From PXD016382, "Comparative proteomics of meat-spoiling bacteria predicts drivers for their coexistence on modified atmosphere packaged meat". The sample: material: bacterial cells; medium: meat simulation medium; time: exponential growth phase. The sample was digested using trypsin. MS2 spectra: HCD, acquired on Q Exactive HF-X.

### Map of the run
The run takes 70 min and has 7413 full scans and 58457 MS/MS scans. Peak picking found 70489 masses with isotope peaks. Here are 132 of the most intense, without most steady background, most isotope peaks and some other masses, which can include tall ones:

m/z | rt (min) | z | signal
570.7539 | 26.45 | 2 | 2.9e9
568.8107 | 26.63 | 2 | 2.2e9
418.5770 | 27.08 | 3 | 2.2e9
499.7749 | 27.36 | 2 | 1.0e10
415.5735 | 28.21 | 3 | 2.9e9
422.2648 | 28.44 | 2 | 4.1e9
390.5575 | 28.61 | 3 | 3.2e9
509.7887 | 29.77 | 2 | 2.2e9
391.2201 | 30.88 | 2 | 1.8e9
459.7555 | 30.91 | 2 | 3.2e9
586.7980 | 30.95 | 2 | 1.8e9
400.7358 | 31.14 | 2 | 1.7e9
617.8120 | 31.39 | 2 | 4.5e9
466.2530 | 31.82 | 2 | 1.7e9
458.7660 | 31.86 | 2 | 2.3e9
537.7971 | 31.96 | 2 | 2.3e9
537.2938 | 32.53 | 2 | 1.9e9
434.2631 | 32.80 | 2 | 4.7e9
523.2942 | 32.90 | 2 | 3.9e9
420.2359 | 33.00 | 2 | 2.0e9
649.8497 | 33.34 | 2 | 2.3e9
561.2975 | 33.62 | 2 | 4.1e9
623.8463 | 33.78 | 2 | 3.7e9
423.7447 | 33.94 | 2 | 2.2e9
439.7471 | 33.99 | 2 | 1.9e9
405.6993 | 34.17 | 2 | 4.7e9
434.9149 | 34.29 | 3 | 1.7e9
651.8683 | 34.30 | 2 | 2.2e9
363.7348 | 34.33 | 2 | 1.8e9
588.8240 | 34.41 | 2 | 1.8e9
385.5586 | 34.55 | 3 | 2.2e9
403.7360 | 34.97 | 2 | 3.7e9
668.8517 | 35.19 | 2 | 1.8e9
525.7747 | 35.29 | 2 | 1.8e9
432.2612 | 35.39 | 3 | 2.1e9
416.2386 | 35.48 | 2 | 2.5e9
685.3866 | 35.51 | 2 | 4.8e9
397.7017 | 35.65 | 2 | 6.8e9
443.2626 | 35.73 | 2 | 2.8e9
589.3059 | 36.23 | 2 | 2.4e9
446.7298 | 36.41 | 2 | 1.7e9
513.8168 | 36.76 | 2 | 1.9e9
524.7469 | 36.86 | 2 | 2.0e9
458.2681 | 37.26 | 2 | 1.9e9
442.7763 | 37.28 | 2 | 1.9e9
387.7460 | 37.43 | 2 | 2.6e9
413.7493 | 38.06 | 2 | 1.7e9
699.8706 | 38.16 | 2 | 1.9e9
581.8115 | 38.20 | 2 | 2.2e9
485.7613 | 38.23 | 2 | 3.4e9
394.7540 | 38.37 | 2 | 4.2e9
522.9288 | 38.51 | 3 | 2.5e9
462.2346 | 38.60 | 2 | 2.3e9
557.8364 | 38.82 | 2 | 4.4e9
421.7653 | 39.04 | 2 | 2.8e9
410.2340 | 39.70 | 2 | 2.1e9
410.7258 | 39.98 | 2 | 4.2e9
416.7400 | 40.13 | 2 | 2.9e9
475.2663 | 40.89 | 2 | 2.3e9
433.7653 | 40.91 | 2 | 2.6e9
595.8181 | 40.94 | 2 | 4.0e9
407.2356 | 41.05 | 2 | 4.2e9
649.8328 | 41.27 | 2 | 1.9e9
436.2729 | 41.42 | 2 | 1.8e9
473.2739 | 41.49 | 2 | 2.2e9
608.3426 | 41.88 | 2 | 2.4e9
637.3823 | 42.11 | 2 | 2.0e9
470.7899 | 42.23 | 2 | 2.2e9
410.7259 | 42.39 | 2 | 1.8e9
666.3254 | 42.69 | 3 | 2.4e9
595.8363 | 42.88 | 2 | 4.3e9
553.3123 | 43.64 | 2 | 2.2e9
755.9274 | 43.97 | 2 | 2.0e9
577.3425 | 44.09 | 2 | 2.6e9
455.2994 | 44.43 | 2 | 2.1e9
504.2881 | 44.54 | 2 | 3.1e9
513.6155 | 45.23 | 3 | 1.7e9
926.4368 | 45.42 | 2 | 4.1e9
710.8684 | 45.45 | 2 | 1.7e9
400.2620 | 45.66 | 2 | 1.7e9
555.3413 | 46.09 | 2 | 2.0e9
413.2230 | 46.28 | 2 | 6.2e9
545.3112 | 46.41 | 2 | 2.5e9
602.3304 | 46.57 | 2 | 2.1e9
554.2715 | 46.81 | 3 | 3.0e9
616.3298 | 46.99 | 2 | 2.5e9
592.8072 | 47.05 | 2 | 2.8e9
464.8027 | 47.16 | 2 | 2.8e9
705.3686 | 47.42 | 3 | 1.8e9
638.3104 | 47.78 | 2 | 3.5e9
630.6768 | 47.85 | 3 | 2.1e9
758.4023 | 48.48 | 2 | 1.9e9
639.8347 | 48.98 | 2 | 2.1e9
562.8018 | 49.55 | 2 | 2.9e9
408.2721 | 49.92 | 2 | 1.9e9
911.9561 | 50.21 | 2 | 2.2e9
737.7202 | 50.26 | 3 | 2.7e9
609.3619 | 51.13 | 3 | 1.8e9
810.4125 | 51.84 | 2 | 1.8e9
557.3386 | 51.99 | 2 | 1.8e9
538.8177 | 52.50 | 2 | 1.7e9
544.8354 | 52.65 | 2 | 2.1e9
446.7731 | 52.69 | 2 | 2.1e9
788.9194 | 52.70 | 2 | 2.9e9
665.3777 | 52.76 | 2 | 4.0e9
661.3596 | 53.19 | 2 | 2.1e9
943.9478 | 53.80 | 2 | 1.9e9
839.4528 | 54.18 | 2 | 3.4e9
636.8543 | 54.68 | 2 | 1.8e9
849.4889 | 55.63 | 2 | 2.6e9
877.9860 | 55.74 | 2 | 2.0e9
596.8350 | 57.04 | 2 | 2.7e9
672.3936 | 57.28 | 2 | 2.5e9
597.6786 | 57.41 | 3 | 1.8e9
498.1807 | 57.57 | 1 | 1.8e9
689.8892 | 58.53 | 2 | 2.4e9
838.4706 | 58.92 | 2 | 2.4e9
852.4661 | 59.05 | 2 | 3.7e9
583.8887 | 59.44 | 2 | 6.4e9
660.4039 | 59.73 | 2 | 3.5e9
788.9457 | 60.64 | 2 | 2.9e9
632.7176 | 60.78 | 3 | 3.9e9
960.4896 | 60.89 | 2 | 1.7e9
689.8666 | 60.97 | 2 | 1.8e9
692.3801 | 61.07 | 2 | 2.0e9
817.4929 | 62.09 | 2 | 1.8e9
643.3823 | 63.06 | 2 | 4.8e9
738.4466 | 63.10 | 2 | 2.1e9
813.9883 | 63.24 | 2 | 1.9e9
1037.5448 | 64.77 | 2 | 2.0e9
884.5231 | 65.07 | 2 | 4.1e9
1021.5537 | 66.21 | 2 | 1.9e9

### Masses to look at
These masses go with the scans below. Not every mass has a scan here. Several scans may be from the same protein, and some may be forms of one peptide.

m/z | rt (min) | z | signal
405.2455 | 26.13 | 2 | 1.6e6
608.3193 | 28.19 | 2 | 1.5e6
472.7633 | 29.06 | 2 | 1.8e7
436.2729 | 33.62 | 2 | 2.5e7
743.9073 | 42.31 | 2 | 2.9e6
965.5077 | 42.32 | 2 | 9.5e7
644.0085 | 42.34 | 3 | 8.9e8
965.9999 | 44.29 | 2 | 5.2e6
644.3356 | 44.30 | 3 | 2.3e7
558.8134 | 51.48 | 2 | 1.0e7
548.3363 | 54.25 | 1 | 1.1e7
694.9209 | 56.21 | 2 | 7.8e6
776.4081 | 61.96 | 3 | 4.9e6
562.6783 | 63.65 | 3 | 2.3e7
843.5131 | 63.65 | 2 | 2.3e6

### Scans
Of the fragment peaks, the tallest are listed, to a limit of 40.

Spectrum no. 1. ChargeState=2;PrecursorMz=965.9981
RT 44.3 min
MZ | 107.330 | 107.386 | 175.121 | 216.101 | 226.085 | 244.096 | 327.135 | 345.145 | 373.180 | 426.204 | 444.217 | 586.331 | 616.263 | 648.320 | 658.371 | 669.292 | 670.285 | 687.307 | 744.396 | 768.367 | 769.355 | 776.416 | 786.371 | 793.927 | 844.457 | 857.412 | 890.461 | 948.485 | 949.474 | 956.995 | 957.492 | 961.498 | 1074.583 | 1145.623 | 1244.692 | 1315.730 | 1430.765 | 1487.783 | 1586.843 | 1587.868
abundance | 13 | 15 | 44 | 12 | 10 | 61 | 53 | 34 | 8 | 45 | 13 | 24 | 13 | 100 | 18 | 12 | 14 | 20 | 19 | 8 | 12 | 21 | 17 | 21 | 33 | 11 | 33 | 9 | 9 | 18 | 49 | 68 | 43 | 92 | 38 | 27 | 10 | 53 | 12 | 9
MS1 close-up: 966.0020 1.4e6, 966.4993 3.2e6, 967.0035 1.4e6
Ion assignments:
175.121 → y1
648.320 → y5
776.416 → y6
890.461 → y7
961.498 → y8
1074.583 → y9
1145.623 → y10
1244.692 → y11
1315.730 → y12
658.371 → y12(2+)
1430.765 → y13
1487.783 → y14
744.396 → y14(2+)
1586.843 → y15
793.927 → y15(2+)
844.457 → y16(2+)
244.096 → b2
345.145 → b3
444.217 → b4
616.263 → b6
687.307 → b7
786.371 → b8
857.412 → b9
226.085 → b2-18
327.135 → b3-18
426.204 → b4-18
669.292 → b7-18
768.367 → b8-18
216.101 → a2
956.995 → parent-18(2+)
957.492 → parent-17(2+)
373.180 → int(TVGN(+0.98))
Best candidate: NETVGN(+0.98)AVALANKPNFDR 0.99
Protein: 2,3-bisphosphoglycerate-independent phosphoglycerate mutase (pgm, A0A2X0R8V4)

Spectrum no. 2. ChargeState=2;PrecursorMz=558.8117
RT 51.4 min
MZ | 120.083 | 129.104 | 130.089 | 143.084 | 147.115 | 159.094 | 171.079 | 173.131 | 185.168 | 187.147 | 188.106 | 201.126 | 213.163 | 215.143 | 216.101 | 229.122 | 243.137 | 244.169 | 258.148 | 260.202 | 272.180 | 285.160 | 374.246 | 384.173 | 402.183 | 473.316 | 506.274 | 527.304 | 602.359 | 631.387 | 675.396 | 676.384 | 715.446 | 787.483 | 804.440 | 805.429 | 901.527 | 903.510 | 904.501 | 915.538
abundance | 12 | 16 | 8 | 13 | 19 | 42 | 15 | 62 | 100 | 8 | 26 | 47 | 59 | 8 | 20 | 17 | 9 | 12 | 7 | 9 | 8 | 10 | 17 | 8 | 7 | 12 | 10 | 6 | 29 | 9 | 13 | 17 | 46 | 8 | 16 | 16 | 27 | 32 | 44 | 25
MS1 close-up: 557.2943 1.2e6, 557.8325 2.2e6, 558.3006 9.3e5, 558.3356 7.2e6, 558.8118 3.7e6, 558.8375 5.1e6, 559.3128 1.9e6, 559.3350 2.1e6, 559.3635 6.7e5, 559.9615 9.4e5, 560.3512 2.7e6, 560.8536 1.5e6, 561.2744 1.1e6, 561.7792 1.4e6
Ion assignments:
147.115 → y1
260.202 → y2
374.246 → y3
473.316 → y4
602.359 → y5
715.446 → y6
901.527 → y7
216.101 → b2
402.183 → b3
129.104 → y1-18
130.089 → y1-17
384.173 → b3-18
188.106 → a2
159.094 → immonium W
Best candidate: NTWIEVNLK 0.90
Protein: Alanine racemase (CNY62_09360, A0A1D2LLD6)

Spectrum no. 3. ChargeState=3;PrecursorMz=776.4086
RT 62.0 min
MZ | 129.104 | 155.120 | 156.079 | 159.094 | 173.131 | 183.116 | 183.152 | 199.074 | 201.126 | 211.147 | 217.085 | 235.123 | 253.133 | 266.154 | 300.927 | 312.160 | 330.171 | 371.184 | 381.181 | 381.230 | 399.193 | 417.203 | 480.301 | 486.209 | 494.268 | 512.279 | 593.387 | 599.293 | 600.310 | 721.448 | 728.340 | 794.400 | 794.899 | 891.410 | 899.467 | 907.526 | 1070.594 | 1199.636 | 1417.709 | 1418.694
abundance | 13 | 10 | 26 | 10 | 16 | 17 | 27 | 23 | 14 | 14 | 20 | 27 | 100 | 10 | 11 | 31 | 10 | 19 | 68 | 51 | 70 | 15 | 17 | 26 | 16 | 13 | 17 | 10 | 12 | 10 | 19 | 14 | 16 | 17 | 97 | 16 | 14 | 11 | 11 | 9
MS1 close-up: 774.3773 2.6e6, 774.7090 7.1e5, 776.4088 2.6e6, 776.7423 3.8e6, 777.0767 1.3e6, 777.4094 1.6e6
Ion assignments:
156.079 → y1
253.133 → y2
381.230 → y3
480.301 → y4
593.387 → y5
721.448 → y6
907.526 → y7
1070.594 → y8
1199.636 → y9
794.400 → y12(2+)
899.467 → y14(2+)
217.085 → b2
330.171 → b3
417.203 → b4
235.123 → y2-18
199.074 → b2-18
312.160 → b3-18
399.193 → b4-18
512.279 → b5-18
173.131 → int(SL-28)
183.116 → int(SL-18)
183.152 → int(IP-28)
201.126 → int(SL)
211.147 → int(IP)
371.184 → int(PIC(+57.02))
486.209 → int(PIC(+57.02)D)
599.293 → int(PIC(+57.02)DL)
728.340 → int(PIC(+57.02)DLE)
159.094 → immonium W
794.899 → y12(2+) iso1
Best candidate: ESLSIPIC(+57.02)DLEYWQLVKPH 0.99
Protein: Alanine racemase (CNY62_09360, A0A1D2LLD6)

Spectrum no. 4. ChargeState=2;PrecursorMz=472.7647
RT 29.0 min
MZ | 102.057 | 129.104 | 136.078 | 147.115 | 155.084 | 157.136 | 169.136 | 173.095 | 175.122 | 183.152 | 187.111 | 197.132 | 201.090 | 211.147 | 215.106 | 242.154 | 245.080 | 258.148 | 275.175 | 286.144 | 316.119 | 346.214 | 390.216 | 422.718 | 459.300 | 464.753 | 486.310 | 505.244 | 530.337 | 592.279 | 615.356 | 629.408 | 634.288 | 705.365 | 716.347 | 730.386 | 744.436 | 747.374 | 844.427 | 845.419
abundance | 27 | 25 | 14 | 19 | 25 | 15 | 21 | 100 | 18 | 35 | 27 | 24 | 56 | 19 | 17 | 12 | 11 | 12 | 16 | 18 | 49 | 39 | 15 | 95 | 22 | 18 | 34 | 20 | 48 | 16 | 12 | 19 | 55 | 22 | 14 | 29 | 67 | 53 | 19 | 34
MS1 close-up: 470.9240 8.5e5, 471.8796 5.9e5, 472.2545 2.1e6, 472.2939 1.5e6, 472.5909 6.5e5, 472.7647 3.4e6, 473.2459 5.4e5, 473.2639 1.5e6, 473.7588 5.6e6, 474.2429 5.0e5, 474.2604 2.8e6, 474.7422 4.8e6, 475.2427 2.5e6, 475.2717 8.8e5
Ion assignments:
147.115 → y1
275.175 → y2
346.214 → y3
459.300 → y4
530.337 → y5
629.408 → y6
744.436 → y7
201.090 → b2
316.119 → b3
129.104 → y1-18
258.148 → y2-17
173.095 → a2
286.144 → int(DVA)
102.057 → immonium E
Best candidate: AEDVAIAQK 0.99
Protein: Alanine racemase (CNY62_09360, A0A1D2LLD6)
Further peaks fit a co-eluting peptide: VPLEDTNR, charge 2, m/z 472.25; its peaks: y1 175.122, b2 197.132, y3 390.216, y4 505.244, y5 634.288, y6 747.374, y7 844.427

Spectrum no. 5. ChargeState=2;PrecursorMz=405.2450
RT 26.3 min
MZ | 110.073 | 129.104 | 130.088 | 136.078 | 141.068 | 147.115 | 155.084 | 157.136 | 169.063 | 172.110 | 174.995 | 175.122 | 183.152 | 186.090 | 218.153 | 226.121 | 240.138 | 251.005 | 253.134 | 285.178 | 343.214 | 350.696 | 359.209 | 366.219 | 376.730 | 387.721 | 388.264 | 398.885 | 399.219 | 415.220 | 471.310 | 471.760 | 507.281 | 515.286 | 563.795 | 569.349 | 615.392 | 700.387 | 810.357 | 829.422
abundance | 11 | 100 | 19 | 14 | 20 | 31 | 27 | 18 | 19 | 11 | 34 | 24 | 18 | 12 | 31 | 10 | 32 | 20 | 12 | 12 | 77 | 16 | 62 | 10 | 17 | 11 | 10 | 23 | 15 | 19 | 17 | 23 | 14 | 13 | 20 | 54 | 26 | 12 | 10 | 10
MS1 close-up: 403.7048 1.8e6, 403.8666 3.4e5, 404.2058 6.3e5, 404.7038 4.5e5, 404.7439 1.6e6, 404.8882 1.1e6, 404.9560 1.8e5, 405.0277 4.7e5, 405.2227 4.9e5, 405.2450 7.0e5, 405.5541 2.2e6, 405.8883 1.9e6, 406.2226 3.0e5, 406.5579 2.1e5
Ion assignments:
147.115 → y1
218.153 → y2
615.392 → y7
376.730 → y8(2+)
130.088 → y1-17
110.073 → immonium H
Best candidate: GHGAVAVAK 0.45
Protein: Alanine racemase (CNY62_09360, A0A1D2LLD6), if the peptide is right

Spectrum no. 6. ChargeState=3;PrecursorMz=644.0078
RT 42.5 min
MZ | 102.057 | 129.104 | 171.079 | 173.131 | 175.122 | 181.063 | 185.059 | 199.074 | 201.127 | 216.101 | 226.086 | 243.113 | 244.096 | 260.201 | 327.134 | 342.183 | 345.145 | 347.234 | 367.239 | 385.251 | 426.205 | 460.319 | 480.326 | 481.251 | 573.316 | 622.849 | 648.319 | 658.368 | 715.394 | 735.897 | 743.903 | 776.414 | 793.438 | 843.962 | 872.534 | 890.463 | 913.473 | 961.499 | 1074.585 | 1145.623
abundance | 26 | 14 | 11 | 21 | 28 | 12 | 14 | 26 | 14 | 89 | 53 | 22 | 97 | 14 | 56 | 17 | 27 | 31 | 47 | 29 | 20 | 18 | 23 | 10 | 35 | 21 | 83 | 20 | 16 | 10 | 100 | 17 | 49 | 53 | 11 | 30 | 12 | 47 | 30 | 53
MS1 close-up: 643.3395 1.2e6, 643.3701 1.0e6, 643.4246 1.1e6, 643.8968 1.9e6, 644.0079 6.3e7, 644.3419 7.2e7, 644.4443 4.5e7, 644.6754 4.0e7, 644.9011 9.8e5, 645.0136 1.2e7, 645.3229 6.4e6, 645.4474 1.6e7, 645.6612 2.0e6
Relative to scan 1, this peptide measures about 0.98 Da lighter. The peaks in common include scan 1's y1, y5, y6, y7, y8, y9, y10 and y12(2+). Moved by the same mass, divided by the ion's charge: that scan's y14(2+) to 743.903, y15(2+) to 793.438, y16(2+) to 843.962.
Ion assignments:
175.122 → y1
648.319 → y5
776.414 → y6
890.463 → y7
961.499 → y8
481.251 → y8(2+)
1074.585 → y9
1145.623 → y10
573.316 → y10(2+)
622.849 → y11(2+)
658.368 → y12(2+)
715.394 → y13(2+)
743.903 → y14(2+)
793.438 → y15(2+)
843.962 → y16(2+)
244.096 → b2
345.145 → b3
226.086 → b2-18
327.134 → b3-18
426.205 → b4-18
216.101 → a2
173.131 → int(TV-28)
201.127 → int(TV)
243.113 → int(GNA)
342.183 → int(VGNA)
102.057 → immonium E
Best candidate: NETVGNAVALANKPNFDR 0.99
Protein: 2,3-bisphosphoglycerate-independent phosphoglycerate mutase (pgm, A0A2X0R8V4)

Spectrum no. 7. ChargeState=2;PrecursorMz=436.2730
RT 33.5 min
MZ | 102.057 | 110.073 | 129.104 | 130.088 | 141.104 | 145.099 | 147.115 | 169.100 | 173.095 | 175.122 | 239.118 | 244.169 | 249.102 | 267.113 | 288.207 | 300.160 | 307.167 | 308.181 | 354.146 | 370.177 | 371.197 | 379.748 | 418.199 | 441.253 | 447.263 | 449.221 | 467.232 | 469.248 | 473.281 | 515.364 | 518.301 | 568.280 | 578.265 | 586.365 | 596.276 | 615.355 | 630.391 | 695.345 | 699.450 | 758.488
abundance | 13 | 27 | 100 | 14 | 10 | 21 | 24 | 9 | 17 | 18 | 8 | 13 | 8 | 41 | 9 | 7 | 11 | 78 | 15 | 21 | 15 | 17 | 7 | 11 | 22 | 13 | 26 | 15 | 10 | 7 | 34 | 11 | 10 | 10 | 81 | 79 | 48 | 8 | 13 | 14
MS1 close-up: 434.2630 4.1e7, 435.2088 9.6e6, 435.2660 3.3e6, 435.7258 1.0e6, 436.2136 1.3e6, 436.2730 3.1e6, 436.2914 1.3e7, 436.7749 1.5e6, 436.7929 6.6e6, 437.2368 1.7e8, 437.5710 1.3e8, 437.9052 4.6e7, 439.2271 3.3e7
Ion assignments:
147.115 → y1
244.169 → y2
473.281 → y4
586.365 → y5
699.450 → y6
173.095 → b2
129.104 → y1-18
130.088 → y1-17
145.099 → a2
Best candidate: TALITQPK 0.90
Protein: Alanine racemase (CNY62_09360, A0A1D2LLD6)

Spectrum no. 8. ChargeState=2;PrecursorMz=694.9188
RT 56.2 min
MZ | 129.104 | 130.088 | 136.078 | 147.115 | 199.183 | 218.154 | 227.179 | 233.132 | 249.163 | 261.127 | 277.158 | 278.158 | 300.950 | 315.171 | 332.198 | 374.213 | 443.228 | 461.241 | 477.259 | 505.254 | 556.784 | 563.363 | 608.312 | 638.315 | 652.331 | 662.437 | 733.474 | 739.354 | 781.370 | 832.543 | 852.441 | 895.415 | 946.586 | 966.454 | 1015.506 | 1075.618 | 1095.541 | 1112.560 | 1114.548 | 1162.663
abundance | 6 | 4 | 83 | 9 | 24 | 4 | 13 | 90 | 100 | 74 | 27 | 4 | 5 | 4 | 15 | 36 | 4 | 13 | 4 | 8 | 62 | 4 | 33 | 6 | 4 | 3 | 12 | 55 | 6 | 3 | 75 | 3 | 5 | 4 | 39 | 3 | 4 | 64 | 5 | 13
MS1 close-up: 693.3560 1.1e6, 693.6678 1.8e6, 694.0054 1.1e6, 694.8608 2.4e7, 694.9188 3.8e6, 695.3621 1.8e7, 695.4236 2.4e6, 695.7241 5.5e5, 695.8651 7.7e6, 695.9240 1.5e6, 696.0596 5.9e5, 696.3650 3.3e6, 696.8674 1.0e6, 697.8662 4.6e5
Ion assignments:
147.115 → y1
563.363 → y5
662.437 → y6
733.474 → y7
832.543 → y8
946.586 → y9
1162.663 → y11
227.179 → b2
129.104 → y1-18
130.088 → y1-17
199.183 → a2
Best candidate: ILSENVAVFAVVK 0.90
Protein: Alanine racemase (CNY62_09360, A0A1D2LLD6)
Further peaks fit a co-eluting peptide: IYPYLMFENAK, charge 2, m/z 694.86; its peaks: y2 218.154, b2 277.158, y3 332.198, b3 374.213, y4 461.241, y5 608.312, y6 739.354, y7 852.441, y8 1015.506, y9 1112.560

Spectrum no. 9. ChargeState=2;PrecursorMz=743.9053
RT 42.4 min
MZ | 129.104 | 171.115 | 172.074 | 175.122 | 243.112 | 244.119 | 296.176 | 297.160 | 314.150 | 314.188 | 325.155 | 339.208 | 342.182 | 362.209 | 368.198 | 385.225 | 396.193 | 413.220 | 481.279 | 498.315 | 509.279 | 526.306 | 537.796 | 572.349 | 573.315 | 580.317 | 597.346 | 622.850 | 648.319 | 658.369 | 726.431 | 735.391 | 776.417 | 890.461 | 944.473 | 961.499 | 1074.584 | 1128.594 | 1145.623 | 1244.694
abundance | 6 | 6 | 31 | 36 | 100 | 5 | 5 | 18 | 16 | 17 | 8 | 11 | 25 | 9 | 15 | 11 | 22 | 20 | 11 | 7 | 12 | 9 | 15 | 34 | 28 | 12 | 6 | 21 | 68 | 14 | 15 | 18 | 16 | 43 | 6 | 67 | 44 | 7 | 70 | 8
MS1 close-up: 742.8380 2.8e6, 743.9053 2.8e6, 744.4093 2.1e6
Compared with scan 6, the neutral mass is about 443.21 Da lighter. The two peak together, so the shorter may have broken off the longer in the ion source. Shared peaks include that scan's y6, y7, y8, y9, y10, y10(2+), y11(2+) and y12(2+).
Ion assignments:
175.122 → y1
648.319 → y5
776.417 → y6
890.461 → y7
961.499 → y8
1074.584 → y9
537.796 → y9(2+)
1145.623 → y10
573.315 → y10(2+)
1244.694 → y11
622.850 → y11(2+)
658.369 → y12(2+)
172.074 → b2
243.112 → b3
342.182 → b4
413.220 → b5
526.306 → b6
597.346 → b7
944.473 → y8-17
1128.594 → y10-17
325.155 → b4-17
396.193 → b5-17
509.279 → b6-17
580.317 → b7-17
314.188 → a4
385.225 → a5
735.391 → parent-17(2+)
171.115 → int(AV)
Best candidate: GNAVALANKPNFDR 0.99
Protein: 2,3-bisphosphoglycerate-independent phosphoglycerate mutase (pgm, A0A2X0R8V4)

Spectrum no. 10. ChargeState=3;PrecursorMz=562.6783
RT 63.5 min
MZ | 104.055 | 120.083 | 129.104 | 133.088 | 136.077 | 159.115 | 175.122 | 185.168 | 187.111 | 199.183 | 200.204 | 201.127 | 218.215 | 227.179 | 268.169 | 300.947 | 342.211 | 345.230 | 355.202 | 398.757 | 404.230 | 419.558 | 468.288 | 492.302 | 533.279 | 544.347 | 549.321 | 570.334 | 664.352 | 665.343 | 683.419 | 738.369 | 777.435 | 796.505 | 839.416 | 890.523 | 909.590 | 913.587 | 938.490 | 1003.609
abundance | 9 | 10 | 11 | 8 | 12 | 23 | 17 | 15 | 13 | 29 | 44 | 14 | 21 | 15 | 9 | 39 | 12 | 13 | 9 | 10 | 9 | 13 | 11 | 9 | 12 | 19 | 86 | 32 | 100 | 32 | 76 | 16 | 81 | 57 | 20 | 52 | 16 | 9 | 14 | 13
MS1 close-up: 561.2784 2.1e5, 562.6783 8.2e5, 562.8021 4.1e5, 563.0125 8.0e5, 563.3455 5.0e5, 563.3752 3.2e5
Ion assignments:
175.122 → y1
345.230 → y3
492.302 → y4
549.321 → y5
664.352 → y6
777.435 → y7
890.523 → y8
1003.609 → y9
570.334 → b6
683.419 → b7
342.211 → b7(2+)
796.505 → b8
398.757 → b8(2+)
909.590 → b9
199.183 → int(II-28)
227.179 → int(II)
268.169 → int(PVA)
355.202 → int(SPVA)
120.083 → immonium F
Best candidate: SKSPVAIIILDGFGLR 0.99
Protein: 2,3-bisphosphoglycerate-independent phosphoglycerate mutase (pgm, A0A2X0R8V4)

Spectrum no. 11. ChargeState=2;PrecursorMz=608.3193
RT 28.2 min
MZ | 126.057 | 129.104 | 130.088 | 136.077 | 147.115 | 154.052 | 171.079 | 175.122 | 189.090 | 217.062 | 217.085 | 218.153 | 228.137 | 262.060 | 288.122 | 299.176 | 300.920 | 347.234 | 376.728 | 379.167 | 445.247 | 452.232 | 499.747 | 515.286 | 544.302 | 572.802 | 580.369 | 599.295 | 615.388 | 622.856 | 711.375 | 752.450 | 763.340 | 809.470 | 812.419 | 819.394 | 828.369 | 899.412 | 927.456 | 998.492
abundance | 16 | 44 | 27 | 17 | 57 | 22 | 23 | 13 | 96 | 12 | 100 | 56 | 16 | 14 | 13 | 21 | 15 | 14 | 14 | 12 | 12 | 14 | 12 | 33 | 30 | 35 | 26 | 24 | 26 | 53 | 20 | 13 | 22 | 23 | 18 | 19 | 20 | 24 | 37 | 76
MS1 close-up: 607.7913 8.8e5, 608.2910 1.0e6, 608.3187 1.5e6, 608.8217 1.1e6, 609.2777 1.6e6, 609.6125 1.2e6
Ion assignments:
147.115 → y1
218.153 → y2
615.388 → y7
752.450 → y8
376.728 → y8(2+)
809.470 → y9
515.286 → y11(2+)
572.802 → y12(2+)
828.369 → b9
899.412 → b10
998.492 → b11
499.747 → b11(2+)
129.104 → y1-18
130.088 → y1-17
228.137 → int(GAV)
299.176 → int(GAVA)
136.077 → immonium Y
Best candidate: AN(+0.98)GYGHGAVAVAK 0.99
Protein: Alanine racemase (CNY62_09360, A0A1D2LLD6)

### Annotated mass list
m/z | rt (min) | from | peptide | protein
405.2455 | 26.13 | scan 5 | GHGAVAVAK (only a guess) | Alanine racemase (A0A1D2LLD6), if the peptide is right
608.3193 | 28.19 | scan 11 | AN(+0.98)GYGHGAVAVAK | Alanine racemase (A0A1D2LLD6)
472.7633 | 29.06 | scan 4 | AEDVAIAQK | Alanine racemase (A0A1D2LLD6)
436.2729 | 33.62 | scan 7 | TALITQPK | Alanine racemase (A0A1D2LLD6)
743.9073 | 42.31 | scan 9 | GNAVALANKPNFDR | pgm
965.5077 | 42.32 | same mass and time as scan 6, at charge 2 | NETVGNAVALANKPNFDR | pgm
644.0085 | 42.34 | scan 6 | NETVGNAVALANKPNFDR | pgm
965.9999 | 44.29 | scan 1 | NETVGN(+0.98)AVALANKPNFDR | pgm
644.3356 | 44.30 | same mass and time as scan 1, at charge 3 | NETVGN(+0.98)AVALANKPNFDR | pgm
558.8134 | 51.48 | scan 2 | NTWIEVNLK | Alanine racemase (A0A1D2LLD6)
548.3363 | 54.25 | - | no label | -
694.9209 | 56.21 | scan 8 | ILSENVAVFAVVK | Alanine racemase (A0A1D2LLD6)
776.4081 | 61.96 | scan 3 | ESLSIPIC(+57.02)DLEYWQLVKPH | Alanine racemase (A0A1D2LLD6)
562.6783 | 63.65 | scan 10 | SKSPVAIIILDGFGLR | pgm
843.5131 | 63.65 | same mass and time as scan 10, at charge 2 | SKSPVAIIILDGFGLR | pgm

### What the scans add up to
- Scans 1, 6, 9 and 10: 3 peptides of 2,3-bisphosphoglycerate-independent phosphoglycerate mutase (pgm, A0A2X0R8V4). These scans cover residues 2-35 of its 509 residues.
- Scans 2, 3, 4, 7, 8 and 11: 6 peptides of Alanine racemase (CNY62_09360, A0A1D2LLD6). These scans cover residues 8-16, 28-53, 91-118 and 191-198 of its 371 residues. Scan 5 may belong here too.